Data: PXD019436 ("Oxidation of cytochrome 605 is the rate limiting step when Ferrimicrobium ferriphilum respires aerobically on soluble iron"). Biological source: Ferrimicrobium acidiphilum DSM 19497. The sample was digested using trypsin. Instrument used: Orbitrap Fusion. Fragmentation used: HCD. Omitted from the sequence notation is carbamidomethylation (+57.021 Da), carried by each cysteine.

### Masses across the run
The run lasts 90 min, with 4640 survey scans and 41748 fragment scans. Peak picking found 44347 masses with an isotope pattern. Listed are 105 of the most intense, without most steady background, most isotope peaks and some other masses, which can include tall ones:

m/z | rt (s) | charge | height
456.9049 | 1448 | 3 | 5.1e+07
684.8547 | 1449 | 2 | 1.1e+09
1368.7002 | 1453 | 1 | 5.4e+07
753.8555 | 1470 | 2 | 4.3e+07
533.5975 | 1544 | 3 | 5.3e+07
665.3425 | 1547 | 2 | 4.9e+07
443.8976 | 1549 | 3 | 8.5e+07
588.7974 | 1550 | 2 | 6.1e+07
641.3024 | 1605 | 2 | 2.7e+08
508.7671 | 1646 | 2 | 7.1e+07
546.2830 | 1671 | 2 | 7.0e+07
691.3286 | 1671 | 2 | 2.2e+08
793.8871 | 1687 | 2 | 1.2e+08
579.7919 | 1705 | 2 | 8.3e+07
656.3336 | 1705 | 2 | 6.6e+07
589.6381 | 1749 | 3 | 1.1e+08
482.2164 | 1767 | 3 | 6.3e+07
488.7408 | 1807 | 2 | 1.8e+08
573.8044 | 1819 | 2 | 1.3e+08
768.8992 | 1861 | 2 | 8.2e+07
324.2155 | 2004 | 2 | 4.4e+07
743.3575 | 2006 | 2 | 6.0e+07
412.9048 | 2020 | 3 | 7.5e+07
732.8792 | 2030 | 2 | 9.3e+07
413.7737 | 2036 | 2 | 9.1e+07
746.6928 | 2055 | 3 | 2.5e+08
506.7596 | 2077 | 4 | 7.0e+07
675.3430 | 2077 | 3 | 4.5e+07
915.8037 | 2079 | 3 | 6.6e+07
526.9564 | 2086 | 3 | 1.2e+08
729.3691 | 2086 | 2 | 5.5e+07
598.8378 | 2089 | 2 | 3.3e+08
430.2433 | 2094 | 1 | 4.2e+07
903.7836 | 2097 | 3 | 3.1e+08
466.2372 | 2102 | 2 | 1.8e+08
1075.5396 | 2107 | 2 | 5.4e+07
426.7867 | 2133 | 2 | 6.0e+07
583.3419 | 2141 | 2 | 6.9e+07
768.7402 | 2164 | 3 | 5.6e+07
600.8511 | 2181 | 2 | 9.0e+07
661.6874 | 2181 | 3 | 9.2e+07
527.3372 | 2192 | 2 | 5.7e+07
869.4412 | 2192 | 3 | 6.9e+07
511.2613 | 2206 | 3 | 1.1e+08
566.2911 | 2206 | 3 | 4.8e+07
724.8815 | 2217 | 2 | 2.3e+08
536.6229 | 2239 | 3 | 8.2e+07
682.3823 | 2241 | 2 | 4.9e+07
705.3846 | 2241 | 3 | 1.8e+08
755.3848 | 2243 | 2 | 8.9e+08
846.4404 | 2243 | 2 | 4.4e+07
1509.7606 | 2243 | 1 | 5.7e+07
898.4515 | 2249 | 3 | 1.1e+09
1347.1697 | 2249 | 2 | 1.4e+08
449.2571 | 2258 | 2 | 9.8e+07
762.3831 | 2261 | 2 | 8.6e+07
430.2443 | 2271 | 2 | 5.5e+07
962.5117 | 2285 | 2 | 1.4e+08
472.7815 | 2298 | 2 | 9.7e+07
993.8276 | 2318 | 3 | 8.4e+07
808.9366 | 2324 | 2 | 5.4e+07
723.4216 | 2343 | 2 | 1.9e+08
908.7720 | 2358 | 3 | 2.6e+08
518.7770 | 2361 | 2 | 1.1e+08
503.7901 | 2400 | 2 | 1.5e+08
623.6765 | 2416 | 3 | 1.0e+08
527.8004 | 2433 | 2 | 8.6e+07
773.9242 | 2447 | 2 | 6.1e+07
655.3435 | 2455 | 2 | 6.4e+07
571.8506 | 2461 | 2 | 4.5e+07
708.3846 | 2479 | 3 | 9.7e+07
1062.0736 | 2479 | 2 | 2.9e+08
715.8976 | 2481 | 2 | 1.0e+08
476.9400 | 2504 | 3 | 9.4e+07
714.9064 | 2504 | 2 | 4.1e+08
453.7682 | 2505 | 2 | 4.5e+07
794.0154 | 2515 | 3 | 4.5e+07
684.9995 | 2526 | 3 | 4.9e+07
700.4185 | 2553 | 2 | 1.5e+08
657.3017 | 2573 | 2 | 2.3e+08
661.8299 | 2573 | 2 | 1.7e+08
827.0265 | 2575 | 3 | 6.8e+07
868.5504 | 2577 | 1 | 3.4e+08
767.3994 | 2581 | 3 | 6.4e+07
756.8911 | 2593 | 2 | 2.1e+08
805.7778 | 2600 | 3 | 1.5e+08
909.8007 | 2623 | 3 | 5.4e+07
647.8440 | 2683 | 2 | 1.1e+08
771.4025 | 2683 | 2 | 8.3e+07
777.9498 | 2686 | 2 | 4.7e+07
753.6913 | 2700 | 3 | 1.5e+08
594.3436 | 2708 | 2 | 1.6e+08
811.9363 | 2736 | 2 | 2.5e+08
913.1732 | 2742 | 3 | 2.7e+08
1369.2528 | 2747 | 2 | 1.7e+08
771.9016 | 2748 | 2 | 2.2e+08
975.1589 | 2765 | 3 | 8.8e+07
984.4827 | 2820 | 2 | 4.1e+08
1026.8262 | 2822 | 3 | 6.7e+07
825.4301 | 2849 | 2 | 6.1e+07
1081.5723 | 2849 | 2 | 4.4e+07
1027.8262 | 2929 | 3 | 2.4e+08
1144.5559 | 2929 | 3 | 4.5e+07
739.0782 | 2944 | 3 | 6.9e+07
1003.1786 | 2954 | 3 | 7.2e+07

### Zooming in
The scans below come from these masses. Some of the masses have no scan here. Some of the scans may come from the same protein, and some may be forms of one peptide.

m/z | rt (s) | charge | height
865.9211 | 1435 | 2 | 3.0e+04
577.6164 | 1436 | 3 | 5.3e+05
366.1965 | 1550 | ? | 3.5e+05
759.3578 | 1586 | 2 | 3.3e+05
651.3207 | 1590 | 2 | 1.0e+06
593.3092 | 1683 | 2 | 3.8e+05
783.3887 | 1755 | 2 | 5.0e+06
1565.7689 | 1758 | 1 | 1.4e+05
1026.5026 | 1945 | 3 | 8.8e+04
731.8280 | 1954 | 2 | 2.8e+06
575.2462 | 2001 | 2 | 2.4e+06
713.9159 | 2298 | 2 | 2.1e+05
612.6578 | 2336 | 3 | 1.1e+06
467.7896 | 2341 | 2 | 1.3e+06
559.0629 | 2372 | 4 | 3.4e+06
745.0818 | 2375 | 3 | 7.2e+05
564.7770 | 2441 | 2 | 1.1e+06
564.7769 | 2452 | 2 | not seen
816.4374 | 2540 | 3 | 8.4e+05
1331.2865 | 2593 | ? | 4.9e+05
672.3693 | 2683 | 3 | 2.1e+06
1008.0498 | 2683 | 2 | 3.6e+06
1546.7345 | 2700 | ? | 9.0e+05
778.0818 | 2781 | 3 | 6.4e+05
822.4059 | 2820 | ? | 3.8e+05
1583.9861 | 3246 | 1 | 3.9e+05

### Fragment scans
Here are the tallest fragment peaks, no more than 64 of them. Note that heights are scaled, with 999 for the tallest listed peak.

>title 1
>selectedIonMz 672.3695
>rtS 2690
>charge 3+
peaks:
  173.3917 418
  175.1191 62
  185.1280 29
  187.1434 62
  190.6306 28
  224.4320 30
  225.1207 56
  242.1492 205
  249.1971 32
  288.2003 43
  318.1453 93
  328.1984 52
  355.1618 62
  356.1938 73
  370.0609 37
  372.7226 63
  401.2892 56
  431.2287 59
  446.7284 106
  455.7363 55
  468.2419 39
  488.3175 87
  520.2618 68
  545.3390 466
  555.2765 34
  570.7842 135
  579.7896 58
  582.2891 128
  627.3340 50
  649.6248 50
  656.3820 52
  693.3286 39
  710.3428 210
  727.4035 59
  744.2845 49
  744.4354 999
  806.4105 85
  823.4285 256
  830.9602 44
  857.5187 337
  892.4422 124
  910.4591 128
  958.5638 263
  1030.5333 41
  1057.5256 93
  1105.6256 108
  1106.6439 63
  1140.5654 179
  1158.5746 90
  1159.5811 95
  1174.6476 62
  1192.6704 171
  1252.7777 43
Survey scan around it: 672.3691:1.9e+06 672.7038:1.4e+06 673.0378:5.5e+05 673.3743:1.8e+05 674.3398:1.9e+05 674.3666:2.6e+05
Peaks accounted for: 175.1191 y1 | 185.1280 IA internal | 225.1207 b2-NH3 | 242.1492 b2 | 288.2003 y2 | 328.1984 a3 | 355.1618 PEQ internal | 356.1938 b3 | 372.7226 y7++ | 401.2892 y3 | 468.2419 PEQI internal | 488.3175 y4 | 545.3390 y5 | 555.2765 PEQIS internal | 582.2891 b5 | 693.3286 b6-NH3 | 710.3428 b6 | 727.4035 y7-NH3 | 744.4354 y7 | 806.4105 b7-NH3 | 823.4285 b7 | 857.5187 y8 | 892.4422 b8-H2O | 910.4591 b8 | 958.5638 y9 | 1057.5256 b9 | 1105.6256 y10 | 1140.5654 b10-H2O | 1158.5746 b10 | 1159.5811 b10 isotope | 1174.6476 y11-H2O | 1192.6704 y11
Candidates:
1) LQNPEQISFTIAQGSLLR	confident

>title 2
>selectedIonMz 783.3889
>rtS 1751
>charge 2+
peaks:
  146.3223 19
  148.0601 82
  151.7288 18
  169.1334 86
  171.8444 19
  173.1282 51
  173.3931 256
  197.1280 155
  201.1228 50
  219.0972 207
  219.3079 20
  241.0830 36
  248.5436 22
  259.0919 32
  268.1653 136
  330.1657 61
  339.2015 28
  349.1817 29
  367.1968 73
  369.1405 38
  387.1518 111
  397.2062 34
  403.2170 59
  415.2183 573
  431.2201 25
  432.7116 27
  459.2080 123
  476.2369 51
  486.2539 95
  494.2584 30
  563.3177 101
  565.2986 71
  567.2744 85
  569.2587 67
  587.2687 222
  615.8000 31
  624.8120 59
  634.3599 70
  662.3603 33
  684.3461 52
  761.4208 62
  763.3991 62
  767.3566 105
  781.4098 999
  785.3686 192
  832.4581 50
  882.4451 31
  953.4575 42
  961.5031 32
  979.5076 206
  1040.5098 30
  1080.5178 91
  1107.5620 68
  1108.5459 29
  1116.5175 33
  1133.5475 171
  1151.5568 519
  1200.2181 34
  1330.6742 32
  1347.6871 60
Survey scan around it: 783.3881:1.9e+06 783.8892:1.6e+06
Peaks accounted for: 148.0601 y1 | 169.1334 PV-CO internal | 173.1282 a2 | 197.1280 PV internal | 201.1228 b2 | 219.0972 y2 | 241.0830 EE-H2O internal | 259.0919 EE internal | 268.1653 APV internal | 330.1657 b3 | 339.2015 APVA internal | 367.1968 PPTA internal | 369.1405 EEQ-H2O internal | 387.1518 EEQ internal | 397.2062 y4-H2O | 415.2183 y4 | 459.2080 b4 | 486.2539 y5 | 494.2584 PTPPT internal | 563.3177 PPTAPV internal | 565.2986 PTPPTA internal | 569.2587 b5-H2O | 587.2687 b5 | 763.3991 y8-H2O | 767.3566 b7-H2O | 781.4098 y8 | 785.3686 b7 | 961.5031 y10-H2O | 979.5076 y10 | 1080.5178 b10 | 1107.5620 y11 | 1133.5475 b11-H2O | 1151.5568 b11 | 1347.6871 b13
Candidates:
1) TVEEQPTPPTAPVAE	confident

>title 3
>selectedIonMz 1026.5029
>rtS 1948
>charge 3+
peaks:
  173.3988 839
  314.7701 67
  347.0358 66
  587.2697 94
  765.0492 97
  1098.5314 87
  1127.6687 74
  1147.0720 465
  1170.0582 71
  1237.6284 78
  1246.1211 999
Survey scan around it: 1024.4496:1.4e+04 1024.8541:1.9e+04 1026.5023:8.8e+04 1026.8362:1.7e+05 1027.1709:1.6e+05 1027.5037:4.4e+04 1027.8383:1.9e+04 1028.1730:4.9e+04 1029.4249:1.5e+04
Peaks accounted for: 587.2697 b5 | 1098.5314 y20++ | 1147.0720 y21++ | 1237.6284 y23-NH3++ | 1246.1211 y23++
Candidates:
1) TVEEQPTPPTAPVAEEESSEEELARPVR	possible

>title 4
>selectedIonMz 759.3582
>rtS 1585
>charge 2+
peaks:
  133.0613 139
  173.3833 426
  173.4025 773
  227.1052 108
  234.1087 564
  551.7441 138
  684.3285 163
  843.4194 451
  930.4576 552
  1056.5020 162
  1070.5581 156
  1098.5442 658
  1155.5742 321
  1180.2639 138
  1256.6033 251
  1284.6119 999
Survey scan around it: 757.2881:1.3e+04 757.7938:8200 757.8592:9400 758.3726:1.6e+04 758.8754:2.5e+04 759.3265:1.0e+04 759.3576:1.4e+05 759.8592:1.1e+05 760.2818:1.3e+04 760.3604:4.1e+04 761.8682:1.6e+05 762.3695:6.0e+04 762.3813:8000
Peaks accounted for: 133.0613 y1 | 234.1087 y2 | 684.3285 b13-H2O++ | 843.4194 b7 | 930.4576 b8 | 1070.5581 a10 | 1098.5442 b10 | 1155.5742 b11 | 1284.6119 b12
Candidates:
1) LDTERLDSPAGETN	probable

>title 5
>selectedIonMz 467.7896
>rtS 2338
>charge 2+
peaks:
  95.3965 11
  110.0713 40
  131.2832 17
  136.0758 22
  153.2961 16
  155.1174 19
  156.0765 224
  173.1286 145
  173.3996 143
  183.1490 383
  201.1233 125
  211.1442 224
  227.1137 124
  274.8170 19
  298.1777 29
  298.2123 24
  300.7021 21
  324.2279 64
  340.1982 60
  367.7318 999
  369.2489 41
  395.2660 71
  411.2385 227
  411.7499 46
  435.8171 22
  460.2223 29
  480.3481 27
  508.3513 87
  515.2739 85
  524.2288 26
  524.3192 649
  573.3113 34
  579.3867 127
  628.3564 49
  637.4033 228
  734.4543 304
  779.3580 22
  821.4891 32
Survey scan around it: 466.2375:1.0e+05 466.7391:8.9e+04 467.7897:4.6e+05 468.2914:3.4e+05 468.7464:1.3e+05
Peaks accounted for: 110.0713 immonium H | 156.0765 y1 | 173.1286 a2 | 183.1490 PI-CO internal | 201.1233 b2 | 211.1442 PI internal | 227.1137 y2 | 298.1777 b3 | 298.2123 ILA internal | 324.2279 PIL internal | 340.1982 y3 | 367.7318 y7++ | 369.2489 LALA internal | 395.2660 PILA internal | 411.2385 y4 | 508.3513 PILAL internal | 524.3192 y5 | 579.3867 PILALA internal | 637.4033 y6 | 734.4543 y7 | 821.4891 y8
Candidates:
1) LSPILALAH	confident

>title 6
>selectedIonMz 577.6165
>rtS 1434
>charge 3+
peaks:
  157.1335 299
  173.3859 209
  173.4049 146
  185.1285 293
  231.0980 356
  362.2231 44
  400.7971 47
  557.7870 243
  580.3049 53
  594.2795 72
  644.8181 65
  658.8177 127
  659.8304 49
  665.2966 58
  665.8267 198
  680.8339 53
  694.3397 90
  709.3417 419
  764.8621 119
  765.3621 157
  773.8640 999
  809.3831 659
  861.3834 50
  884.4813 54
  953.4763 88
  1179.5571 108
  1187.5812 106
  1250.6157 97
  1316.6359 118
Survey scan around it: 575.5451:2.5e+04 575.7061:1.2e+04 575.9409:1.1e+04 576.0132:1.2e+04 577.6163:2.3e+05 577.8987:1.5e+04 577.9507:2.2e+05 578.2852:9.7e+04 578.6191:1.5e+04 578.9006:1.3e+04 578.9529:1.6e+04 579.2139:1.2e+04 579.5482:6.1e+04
Peaks accounted for: 157.1335 a2 | 185.1285 b2 | 231.0980 y2 | 557.7870 y10++ | 665.2966 y6 | 665.8267 y12++ | 709.3417 y13++ | 764.8621 y14-H2O++ | 765.3621 y14-H2O++ isotope | 773.8640 y14++ | 809.3831 y15++
Candidates:
1) LAESSEPRPVAPEHPD	probable

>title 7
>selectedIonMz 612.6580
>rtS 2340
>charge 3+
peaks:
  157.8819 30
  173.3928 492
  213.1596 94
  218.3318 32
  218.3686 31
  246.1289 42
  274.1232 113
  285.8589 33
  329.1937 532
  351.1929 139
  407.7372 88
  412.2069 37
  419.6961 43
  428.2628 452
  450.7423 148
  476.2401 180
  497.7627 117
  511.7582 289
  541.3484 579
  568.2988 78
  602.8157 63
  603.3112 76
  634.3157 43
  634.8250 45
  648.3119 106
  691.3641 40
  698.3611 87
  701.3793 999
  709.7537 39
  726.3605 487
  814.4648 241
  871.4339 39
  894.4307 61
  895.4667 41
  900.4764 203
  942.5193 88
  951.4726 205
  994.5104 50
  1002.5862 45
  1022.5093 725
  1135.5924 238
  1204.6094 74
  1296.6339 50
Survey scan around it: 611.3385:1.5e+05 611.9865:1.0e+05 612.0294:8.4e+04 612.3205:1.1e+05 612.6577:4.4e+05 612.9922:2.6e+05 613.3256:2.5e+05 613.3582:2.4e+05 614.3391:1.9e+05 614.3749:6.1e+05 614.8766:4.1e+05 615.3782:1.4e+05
Peaks accounted for: 213.1596 LV internal | 246.1289 LC-CO internal | 274.1232 LC internal | 329.1937 y3 | 351.1929 y6++ | 407.7372 y7++ | 412.2069 b8++ | 428.2628 y4 | 476.2401 b10++ | 511.7582 b11++ | 541.3484 y5 | 568.2988 b12++ | 648.3119 b13++ | 698.3611 a7 | 701.3793 y6 | 726.3605 b7 | 814.4648 y7 | 942.5193 y9 | 951.4726 b10 | 994.5104 a11 | 1022.5093 b11 | 1135.5924 b12
Candidates:
1) AFEHAGLPAGALCLVPGR	confident

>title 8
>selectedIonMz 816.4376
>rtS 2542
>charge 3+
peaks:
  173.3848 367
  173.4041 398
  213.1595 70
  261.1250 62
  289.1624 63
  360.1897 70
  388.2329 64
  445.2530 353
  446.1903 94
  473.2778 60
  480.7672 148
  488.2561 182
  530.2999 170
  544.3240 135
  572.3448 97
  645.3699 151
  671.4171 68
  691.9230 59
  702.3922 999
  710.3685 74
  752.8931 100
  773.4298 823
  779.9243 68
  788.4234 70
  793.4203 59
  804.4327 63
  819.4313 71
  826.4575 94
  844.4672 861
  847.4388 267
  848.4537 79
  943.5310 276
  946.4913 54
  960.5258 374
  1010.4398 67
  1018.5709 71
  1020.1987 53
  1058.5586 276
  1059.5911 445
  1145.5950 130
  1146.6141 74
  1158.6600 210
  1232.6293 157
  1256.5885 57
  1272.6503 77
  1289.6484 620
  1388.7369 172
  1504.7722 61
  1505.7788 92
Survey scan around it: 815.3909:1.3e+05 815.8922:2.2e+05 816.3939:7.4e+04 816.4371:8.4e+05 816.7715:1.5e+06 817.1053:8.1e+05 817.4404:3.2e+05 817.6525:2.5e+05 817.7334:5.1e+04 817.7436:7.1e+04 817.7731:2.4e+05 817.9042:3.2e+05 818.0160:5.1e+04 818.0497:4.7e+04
Peaks accounted for: 213.1595 VL internal | 261.1250 PY internal | 289.1624 y2 | 388.2329 y3 | 445.2530 y4 | 473.2778 LPYV internal | 480.7672 b8++ | 488.2561 b4 | 530.2999 b9++ | 544.3240 y5 | 572.3448 PYVLV internal | 645.3699 y6 | 671.4171 PYVLVV internal | 702.3922 y7 | 752.8931 b14++ | 773.4298 y8 | 793.4203 b15-H2O++ | 826.4575 y9-H2O | 844.4672 y9 | 847.4388 b7 | 943.5310 y10 | 960.5258 b8 | 1058.5586 y11 | 1059.5911 b9 | 1145.5950 y12 | 1158.6600 b10 | 1232.6293 y13 | 1289.6484 y14 | 1504.7722 b14 | 1505.7788 b14 isotope
Candidates:
1) MDKLPYVLVVGSSDVAAGTVGVNR	confident

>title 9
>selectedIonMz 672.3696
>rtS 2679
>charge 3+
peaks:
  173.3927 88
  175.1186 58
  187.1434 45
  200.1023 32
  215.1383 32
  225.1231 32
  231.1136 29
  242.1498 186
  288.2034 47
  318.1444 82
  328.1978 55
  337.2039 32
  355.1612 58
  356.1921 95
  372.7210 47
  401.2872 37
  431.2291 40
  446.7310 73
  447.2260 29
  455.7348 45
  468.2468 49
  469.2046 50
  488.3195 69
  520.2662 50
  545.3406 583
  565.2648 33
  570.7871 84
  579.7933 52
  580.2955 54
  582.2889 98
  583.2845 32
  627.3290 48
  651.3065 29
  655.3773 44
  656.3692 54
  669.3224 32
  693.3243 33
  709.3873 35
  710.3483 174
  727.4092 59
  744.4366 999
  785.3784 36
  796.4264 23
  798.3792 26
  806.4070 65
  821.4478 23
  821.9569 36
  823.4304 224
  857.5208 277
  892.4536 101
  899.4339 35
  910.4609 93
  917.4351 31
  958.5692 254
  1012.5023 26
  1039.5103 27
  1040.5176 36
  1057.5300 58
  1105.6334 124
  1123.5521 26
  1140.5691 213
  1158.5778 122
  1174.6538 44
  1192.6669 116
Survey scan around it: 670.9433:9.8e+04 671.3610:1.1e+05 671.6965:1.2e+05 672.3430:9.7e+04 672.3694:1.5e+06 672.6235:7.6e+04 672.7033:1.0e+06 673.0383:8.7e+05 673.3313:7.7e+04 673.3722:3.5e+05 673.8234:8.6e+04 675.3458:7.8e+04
Same precursor as scan 1 and at about the same time. The peaks in common include scan 1's y4, y5, y7, y7++, y8, y9, y10 and y11.
Peaks accounted for: 175.1186 y1 | 187.1434 TI-CO internal | 200.1023 AQ internal | 215.1383 TI internal | 225.1231 b2-NH3 | 242.1498 b2 | 288.2034 y2 | 328.1978 a3 | 337.2039 y6++ | 355.1612 PEQ internal | 356.1921 b3 | 372.7210 y7++ | 401.2872 y3 | 468.2468 PEQI internal | 469.2046 QNPE internal | 488.3195 y4 | 545.3406 y5 | 565.2648 b5-NH3 | 582.2889 b5 | 656.3692 y6-NH3 | 693.3243 b6-NH3 | 710.3483 b6 | 727.4092 y7-NH3 | 744.4366 y7 | 806.4070 b7-NH3 | 821.4478 y15-H2O++ | 821.9569 y15-H2O++ isotope | 823.4304 b7 | 857.5208 y8 | 892.4536 b8-H2O | 910.4609 b8 | 958.5692 y9 | 1057.5300 b9 | 1105.6334 y10 | 1140.5691 b10-H2O | 1158.5778 b10 | 1174.6538 y11-H2O | 1192.6669 y11
Candidates:
1) LQNPEQISFTIAQGSLLR	confident

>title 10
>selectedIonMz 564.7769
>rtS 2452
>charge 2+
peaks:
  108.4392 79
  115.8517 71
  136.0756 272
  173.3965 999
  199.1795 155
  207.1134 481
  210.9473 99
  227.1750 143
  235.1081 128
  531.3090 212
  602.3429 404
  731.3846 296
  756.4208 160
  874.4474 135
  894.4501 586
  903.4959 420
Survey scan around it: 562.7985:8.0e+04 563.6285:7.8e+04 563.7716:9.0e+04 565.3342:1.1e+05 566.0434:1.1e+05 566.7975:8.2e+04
Peaks accounted for: 136.0756 immonium Y | 207.1134 a2 | 235.1081 b2 | 531.3090 y4 | 602.3429 y5 | 731.3846 y6 | 894.4501 y7
Candidates:
1) SFYEALGWR	confident

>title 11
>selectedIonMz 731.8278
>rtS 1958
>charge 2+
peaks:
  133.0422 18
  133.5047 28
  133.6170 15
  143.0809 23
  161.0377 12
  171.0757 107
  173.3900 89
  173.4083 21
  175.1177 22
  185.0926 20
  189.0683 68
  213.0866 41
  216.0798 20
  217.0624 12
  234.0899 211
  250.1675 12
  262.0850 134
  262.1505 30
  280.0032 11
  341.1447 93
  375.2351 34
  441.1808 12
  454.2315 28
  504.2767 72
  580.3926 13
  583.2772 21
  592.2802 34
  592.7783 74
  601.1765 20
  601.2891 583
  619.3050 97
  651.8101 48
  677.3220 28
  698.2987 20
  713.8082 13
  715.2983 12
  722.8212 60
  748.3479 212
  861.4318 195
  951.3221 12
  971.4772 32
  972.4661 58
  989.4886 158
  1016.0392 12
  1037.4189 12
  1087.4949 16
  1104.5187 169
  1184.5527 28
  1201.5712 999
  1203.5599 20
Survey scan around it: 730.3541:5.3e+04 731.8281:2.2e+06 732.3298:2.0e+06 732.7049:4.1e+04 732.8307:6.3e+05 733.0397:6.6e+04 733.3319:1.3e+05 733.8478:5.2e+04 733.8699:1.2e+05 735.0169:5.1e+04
Peaks accounted for: 133.0422 a1 | 175.1177 y1 | 185.0926 PD-CO internal | 213.0866 PD internal | 234.0899 a2 | 262.0850 b2 | 262.1505 y2 | 341.1447 PDQ internal | 375.2351 y3 | 454.2315 PDQL internal | 504.2767 y4 | 592.2802 y10-H2O++ | 592.7783 y10-NH3++ | 601.2891 y10++ | 619.3050 y5 | 651.8101 y11++ | 698.2987 PDQLED internal | 722.8212 parent-H2O++ | 748.3479 y6 | 861.4318 y7 | 971.4772 y8-H2O | 972.4661 y8-NH3 | 989.4886 y8 | 1087.4949 y9-NH3 | 1104.5187 y9 | 1184.5527 y10-NH3 | 1201.5712 y10
Candidates:
1) CTPDQLEDELSR	confident

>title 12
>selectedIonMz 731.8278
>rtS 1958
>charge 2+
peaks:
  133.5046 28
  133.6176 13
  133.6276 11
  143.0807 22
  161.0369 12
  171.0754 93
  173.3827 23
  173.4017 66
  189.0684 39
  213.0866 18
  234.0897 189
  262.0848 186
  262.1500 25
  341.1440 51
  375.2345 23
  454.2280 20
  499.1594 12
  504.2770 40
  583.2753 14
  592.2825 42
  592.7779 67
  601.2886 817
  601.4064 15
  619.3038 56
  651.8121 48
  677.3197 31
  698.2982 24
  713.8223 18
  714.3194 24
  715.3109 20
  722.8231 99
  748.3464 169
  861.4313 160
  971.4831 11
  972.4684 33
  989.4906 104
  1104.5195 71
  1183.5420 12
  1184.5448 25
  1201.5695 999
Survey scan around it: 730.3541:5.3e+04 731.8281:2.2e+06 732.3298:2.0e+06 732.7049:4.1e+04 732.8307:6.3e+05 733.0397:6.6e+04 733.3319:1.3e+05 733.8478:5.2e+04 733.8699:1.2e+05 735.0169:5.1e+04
Same precursor as scan 11 and at about the same time. Shared peaks include that scan's y5, y6, y7, y8, y9, y10, y10++ and y11++.
Peaks accounted for: 213.0866 PD internal | 234.0897 a2 | 262.0848 b2 | 262.1500 y2 | 341.1440 PDQ internal | 375.2345 y3 | 454.2280 PDQL internal | 504.2770 y4 | 583.2753 PDQLE internal | 592.2825 y10-H2O++ | 592.7779 y10-NH3++ | 601.2886 y10++ | 619.3038 y5 | 651.8121 y11++ | 698.2982 PDQLED internal | 715.3109 b6 | 722.8231 parent-H2O++ | 748.3464 y6 | 861.4313 y7 | 971.4831 y8-H2O | 972.4684 y8-NH3 | 989.4906 y8 | 1104.5195 y9 | 1184.5448 y10-NH3 | 1201.5695 y10
Candidates:
1) CTPDQLEDELSR	confident

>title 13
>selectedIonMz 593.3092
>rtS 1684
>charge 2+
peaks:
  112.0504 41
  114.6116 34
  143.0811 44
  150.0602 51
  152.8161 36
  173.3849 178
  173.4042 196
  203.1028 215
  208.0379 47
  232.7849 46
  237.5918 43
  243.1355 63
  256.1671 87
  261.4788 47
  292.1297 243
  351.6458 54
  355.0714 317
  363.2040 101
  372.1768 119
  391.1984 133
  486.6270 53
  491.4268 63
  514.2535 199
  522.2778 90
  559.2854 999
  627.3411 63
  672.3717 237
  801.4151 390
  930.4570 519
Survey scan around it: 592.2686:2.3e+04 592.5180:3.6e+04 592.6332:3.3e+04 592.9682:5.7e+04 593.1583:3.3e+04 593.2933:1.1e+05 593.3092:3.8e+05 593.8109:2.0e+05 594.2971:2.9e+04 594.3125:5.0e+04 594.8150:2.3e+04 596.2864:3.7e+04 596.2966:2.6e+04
Peaks accounted for: 143.0811 b2 | 243.1355 IE internal | 256.1671 b3 | 372.1768 IEE internal | 514.2535 b5 | 522.2778 y9++ | 559.2854 y5 | 627.3411 b6 | 672.3717 y6 | 801.4151 y7 | 930.4570 y8
Candidates:
1) AAIEEIPQ(+0.98)TGR	probable

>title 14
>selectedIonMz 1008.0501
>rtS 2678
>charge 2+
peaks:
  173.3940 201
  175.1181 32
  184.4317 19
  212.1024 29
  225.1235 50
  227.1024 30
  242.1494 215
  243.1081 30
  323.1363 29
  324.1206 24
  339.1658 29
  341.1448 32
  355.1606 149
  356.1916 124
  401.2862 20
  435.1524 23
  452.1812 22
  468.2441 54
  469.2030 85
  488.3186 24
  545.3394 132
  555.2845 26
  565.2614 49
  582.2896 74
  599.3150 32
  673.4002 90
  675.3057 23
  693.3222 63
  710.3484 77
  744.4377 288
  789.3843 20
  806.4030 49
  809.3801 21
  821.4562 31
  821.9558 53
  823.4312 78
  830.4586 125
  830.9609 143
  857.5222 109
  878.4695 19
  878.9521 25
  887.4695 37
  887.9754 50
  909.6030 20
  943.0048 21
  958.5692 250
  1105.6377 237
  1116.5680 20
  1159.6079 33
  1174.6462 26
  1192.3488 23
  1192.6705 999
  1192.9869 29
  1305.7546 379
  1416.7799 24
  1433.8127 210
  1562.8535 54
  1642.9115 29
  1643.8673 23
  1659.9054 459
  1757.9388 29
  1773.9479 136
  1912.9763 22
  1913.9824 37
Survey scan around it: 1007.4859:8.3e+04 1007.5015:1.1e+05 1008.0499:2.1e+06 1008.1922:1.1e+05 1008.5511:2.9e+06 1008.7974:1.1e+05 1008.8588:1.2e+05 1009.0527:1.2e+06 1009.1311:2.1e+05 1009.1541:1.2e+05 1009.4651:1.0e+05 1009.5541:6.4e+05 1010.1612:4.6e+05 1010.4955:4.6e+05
The same neutral mass as scan 1, at another charge and at about the same time. Recurring here: that scan's y3, y4, y5, y7, y8, y9, y10 and y11.
Peaks accounted for: 175.1181 y1 | 212.1024 NP internal | 225.1235 b2-NH3 | 227.1024 PE internal | 242.1494 b2 | 243.1081 QN internal | 323.1363 NPE-H2O internal | 339.1658 b3-NH3 | 341.1448 NPE internal | 355.1606 PEQ internal | 356.1916 b3 | 401.2862 y3 | 468.2441 PEQI internal | 469.2030 QNPE internal | 488.3186 y4 | 545.3394 y5 | 565.2614 b5-NH3 | 582.2896 b5 | 673.4002 y6 | 693.3222 b6-NH3 | 710.3484 b6 | 744.4377 y7 | 806.4030 b7-NH3 | 821.4562 y15-H2O++ | 821.9558 y15-H2O++ isotope | 823.4312 b7 | 830.4586 y15++ | 830.9609 y15++ isotope | 857.5222 y8 | 878.4695 y16-H2O++ | 958.5692 y9 | 1105.6377 y10 | 1192.6705 y11 | 1305.7546 y12 | 1416.7799 y13-NH3 | 1433.8127 y13 | 1562.8535 y14 | 1659.9054 y15 | 1773.9479 y16
Candidates:
1) LQNPEQISFTIAQGSLLR	confident

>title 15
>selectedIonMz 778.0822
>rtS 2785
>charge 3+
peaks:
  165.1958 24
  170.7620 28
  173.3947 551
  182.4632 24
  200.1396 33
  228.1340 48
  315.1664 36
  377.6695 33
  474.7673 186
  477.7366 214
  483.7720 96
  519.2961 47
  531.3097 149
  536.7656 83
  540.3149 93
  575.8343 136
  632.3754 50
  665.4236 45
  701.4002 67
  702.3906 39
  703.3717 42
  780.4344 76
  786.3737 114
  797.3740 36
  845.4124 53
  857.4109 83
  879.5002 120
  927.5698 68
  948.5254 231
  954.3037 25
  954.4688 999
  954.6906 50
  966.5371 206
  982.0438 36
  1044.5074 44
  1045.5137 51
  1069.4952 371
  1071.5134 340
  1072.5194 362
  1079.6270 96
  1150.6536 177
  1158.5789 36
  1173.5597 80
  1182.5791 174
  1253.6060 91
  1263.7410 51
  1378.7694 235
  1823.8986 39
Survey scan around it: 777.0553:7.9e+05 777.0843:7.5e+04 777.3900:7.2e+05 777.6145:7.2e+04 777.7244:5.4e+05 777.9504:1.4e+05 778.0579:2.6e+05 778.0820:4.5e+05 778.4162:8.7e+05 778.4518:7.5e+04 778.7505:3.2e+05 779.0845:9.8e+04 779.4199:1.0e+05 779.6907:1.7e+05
Peaks accounted for: 474.7673 b10-H2O++ | 477.7366 y8++ | 483.7720 b10++ | 531.3097 b11-H2O++ | 540.3149 b11++ | 575.8343 b12++ | 632.3754 b13++ | 780.4344 b8 | 786.3737 y6 | 857.4109 y7 | 879.5002 b9 | 948.5254 b10-H2O | 954.4688 y8 | 966.5371 b10 | 1069.4952 y9 | 1079.6270 b11 | 1150.6536 b12 | 1182.5791 y10 | 1253.6060 y11 | 1263.7410 b13 | 1378.7694 b14
Candidates:
1) AGLRPGIDVSLALDPASTEFFR	probable

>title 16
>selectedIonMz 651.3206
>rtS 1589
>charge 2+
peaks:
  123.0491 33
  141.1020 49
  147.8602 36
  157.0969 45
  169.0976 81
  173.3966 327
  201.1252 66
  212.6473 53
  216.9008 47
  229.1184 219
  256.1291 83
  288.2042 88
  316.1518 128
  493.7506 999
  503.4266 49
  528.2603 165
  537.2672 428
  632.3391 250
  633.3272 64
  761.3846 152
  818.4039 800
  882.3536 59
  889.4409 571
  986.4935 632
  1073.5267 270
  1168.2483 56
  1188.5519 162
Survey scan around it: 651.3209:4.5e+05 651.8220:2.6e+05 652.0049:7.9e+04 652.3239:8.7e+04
Peaks accounted for: 141.1020 PA-CO internal | 169.0976 PA internal | 201.1252 a2 | 229.1184 b2 | 256.1291 SPA internal | 288.2042 y2 | 316.1518 b3 | 493.7506 y9++ | 528.2603 y10-H2O++ | 537.2672 y10++ | 632.3391 y5 | 761.3846 y6 | 818.4039 y7 | 889.4409 y8 | 986.4935 y9 | 1073.5267 y10 | 1188.5519 y11
Candidates:
1) LDSPAGETNQ(+0.98)LR	possible
2) LDSPAGETN(+0.98)QLR	unlikely

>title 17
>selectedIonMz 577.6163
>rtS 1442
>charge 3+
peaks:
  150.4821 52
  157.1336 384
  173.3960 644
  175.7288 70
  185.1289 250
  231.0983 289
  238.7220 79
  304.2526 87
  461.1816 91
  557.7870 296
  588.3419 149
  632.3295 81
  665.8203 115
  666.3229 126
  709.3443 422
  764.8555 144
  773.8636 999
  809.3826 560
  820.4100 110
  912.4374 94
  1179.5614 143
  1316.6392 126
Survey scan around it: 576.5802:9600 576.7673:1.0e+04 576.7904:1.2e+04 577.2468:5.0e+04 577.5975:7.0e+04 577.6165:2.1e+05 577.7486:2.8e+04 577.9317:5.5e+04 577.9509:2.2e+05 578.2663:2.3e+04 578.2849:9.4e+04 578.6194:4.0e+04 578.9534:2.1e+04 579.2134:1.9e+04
Same precursor as scan 6 and at about the same time. Recurring here: that scan's b2, y2, y10++, y12++, y13++, y14++ and y15++.
Peaks accounted for: 157.1336 a2 | 185.1289 b2 | 231.0983 y2 | 557.7870 y10++ | 665.8203 y12++ | 666.3229 y12++ isotope | 709.3443 y13++ | 764.8555 y14-H2O++ | 773.8636 y14++ | 809.3826 y15++
Candidates:
1) LAESSEPRPVAPEHPD	probable

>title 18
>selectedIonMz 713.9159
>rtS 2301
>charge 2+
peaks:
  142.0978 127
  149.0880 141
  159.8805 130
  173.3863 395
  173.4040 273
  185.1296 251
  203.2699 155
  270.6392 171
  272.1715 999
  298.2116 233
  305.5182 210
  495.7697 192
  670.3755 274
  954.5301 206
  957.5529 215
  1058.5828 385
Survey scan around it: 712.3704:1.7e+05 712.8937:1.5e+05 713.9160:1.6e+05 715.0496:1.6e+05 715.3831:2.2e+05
Peaks accounted for: 185.1296 b2 | 272.1715 y2 | 298.2116 b3 | 1058.5828 y10
Candidates:
1) LALATSTLIVGDPR	probable

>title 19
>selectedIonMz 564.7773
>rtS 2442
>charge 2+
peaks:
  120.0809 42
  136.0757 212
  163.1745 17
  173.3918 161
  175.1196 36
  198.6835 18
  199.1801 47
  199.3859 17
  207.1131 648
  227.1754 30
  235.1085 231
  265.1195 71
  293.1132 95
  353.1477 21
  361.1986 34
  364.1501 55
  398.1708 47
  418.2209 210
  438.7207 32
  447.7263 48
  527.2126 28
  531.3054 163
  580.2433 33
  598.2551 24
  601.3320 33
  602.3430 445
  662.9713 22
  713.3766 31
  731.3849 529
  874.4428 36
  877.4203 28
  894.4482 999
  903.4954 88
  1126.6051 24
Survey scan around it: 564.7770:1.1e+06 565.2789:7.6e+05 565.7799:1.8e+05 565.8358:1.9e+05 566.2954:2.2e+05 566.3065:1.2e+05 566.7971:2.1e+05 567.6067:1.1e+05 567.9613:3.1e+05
Same precursor as scan 10 and at about the same time. Shared peaks include that scan's b2, y4, y5, y6 and y7.
Peaks accounted for: 120.0809 immonium F | 136.0757 immonium Y | 175.1196 y1 | 207.1131 a2 | 235.1085 b2 | 265.1195 YE-CO internal | 293.1132 YE internal | 361.1986 y2 | 364.1501 YEA internal | 398.1708 b3 | 418.2209 y3 | 438.7207 y7-H2O++ | 447.7263 y7++ | 527.2126 b4 | 531.3054 y4 | 580.2433 b5-H2O | 598.2551 b5 | 602.3430 y5 | 713.3766 y6-H2O | 731.3849 y6 | 877.4203 y7-NH3 | 894.4482 y7
Candidates:
1) SFYEALGWR	confident

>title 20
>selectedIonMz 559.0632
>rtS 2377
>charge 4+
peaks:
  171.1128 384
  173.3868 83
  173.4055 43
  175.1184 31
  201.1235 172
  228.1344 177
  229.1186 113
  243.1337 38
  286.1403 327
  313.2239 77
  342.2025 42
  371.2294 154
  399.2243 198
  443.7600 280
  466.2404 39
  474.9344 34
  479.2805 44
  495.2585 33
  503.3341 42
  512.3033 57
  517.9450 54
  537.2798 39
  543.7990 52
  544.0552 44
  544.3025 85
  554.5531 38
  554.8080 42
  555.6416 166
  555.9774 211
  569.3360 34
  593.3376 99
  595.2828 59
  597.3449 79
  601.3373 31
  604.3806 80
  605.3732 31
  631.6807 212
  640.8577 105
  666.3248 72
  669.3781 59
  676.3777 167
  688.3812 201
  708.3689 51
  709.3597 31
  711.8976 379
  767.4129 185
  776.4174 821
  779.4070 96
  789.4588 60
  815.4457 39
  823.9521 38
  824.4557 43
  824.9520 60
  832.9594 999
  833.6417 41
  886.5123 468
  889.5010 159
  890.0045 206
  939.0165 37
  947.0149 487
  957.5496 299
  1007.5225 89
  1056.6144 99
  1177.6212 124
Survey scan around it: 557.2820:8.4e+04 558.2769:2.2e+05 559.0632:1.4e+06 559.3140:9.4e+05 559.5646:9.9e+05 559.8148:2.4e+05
Peaks accounted for: 171.1128 b2 | 175.1184 y1 | 201.1235 SL internal | 228.1344 b3 | 229.1186 LD internal | 243.1337 IE internal | 286.1403 GLD internal | 342.2025 LDI internal | 399.2243 GLDI internal | 443.7600 y8++ | 474.9344 y14+++ | 479.2805 y9++ | 503.3341 y4 | 517.9450 y15+++ | 554.5531 parent-H2O++++ | 554.8080 parent-NH3++++ | 555.6416 y16+++ | 555.9774 y16+++ isotope | 569.3360 b6 | 593.3376 y17+++ | 597.3449 y11++ | 604.3806 y5 | 631.6807 y18+++ | 640.8577 y12++ | 669.3781 y19+++ | 676.3777 y13++ | 688.3812 y20+++ | 711.8976 y14++ | 767.4129 y15-H2O++ | 776.4174 y15++ | 789.4588 y7 | 815.4457 b17++ | 823.9521 y16-H2O++ | 824.4557 y16-NH3++ | 824.9520 y16-NH3++ isotope | 832.9594 y16++ | 886.5123 y8 | 889.5010 y17++ | 890.0045 y17++ isotope | 947.0149 y18++ | 957.5496 y9 | 1056.6144 y10 | 1177.6212 b12
Candidates:
1) AVGLDIIEAASHVAPGQTSLKR	confident

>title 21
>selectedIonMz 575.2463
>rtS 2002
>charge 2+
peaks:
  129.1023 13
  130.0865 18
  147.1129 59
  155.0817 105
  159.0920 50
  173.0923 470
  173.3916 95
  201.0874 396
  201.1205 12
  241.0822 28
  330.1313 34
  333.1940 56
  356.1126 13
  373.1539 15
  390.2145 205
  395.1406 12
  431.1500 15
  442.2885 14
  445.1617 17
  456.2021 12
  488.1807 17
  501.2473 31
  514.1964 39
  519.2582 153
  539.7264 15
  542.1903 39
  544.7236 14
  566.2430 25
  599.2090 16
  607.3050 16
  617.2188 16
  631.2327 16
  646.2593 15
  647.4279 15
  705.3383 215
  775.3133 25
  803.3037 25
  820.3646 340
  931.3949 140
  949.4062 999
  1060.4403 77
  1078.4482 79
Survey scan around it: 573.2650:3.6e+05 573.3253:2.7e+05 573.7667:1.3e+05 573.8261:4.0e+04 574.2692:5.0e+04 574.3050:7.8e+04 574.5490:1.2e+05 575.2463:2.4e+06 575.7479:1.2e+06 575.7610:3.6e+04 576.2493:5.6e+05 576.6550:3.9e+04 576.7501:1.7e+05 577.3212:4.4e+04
Peaks accounted for: 129.1023 y1-H2O | 130.0865 y1-NH3 | 147.1129 y1 | 159.0920 immonium W | 173.0923 a2 | 201.0874 b2 | 330.1313 b3 | 333.1940 y2 | 373.1539 WEG internal | 390.2145 y3 | 445.1617 b4 | 488.1807 DWEG internal | 501.2473 y4-H2O | 519.2582 y4 | 539.7264 y8++ | 566.2430 parent-H2O++ | 631.2327 b5 | 705.3383 y5 | 820.3646 y6 | 931.3949 y7-H2O | 949.4062 y7 | 1060.4403 y8-H2O | 1078.4482 y8
Candidates:
1) AEEDWEGWK	confident

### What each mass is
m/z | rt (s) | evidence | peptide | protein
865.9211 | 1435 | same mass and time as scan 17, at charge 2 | LAESSEPRPVAPEHPD | F0F1 ATP synthase subunit B (A0A0D8FYF9)
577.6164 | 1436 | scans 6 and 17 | LAESSEPRPVAPEHPD | F0F1 ATP synthase subunit B (A0A0D8FYF9)
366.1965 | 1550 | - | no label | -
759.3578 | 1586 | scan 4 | LDTERLDSPAGETN | rocA2
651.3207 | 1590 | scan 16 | LDSPAGETNQ(+0.98)LR (site uncertain) | rocA2
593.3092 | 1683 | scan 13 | AAIEEIPQ(+0.98)TGR | Tail assembly chaperone (A0A0D8FY62)
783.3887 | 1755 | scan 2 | TVEEQPTPPTAPVAE | Tail assembly chaperone (A0A0D8FY62)
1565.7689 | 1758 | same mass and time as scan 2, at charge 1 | TVEEQPTPPTAPVAE | Tail assembly chaperone (A0A0D8FY62)
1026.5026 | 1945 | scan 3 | TVEEQPTPPTAPVAEEESSEEELARPVR (uncertain) | Tail assembly chaperone (A0A0D8FY62), if the peptide is right
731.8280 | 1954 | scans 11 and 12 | CTPDQLEDELSR | thrZ
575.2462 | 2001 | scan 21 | AEEDWEGWK | eno
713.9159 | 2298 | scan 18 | LALATSTLIVGDPR | rocA2
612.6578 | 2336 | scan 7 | AFEHAGLPAGALCLVPGR | rocA2
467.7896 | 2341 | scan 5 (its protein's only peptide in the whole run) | LSPILALAH | nuoL (rests on one peptide)
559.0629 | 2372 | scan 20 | AVGLDIIEAASHVAPGQTSLKR | rocA2
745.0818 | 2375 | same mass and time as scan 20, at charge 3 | AVGLDIIEAASHVAPGQTSLKR | rocA2
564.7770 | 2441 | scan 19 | SFYEALGWR | Glyoxalase-like domain protein (A0A0D8FPN3)
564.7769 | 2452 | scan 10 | SFYEALGWR | Glyoxalase-like domain protein (A0A0D8FPN3)
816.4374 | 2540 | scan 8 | MDKLPYVLVVGSSDVAAGTVGVNR | thrZ
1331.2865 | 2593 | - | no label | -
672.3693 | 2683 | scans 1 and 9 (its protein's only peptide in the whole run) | LQNPEQISFTIAQGSLLR | L,D-transpeptidase catalytic domain (A0A0D8FTX7) (rests on one peptide)
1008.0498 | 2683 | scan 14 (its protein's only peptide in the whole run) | LQNPEQISFTIAQGSLLR | L,D-transpeptidase catalytic domain (A0A0D8FTX7) (rests on one peptide)
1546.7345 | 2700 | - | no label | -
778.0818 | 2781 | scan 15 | AGLRPGIDVSLALDPASTEFFR | eno
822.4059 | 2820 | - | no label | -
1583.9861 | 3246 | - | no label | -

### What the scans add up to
- Scans 2 and 13: 2 peptides of Tail assembly chaperone (FEAC_09140, A0A0D8FY62). These scans cover residues 115-129 and 148-158 of its 158 residues. Scan 3 may belong here too.
- Scans 4, 7, 16, 18 and 20: 5 peptides of L-glutamate gamma-semialdehyde dehydrogenase (rocA2, A0A0D8FUP3). These scans cover residues 610-626, 678-695, 719-740 and 798-811 of its 984 residues.
- Scans 8, 11 and 12: 2 peptides of Threonine--tRNA ligase (thrZ, A0A0D8FXE8). These scans cover residues 389-400 and 588-611 of its 643 residues.
- Scans 15 and 21: 2 peptides of Enolase (eno, A0A0D8FVC8). These scans cover residues 232-253 and 292-300 of its 428 residues.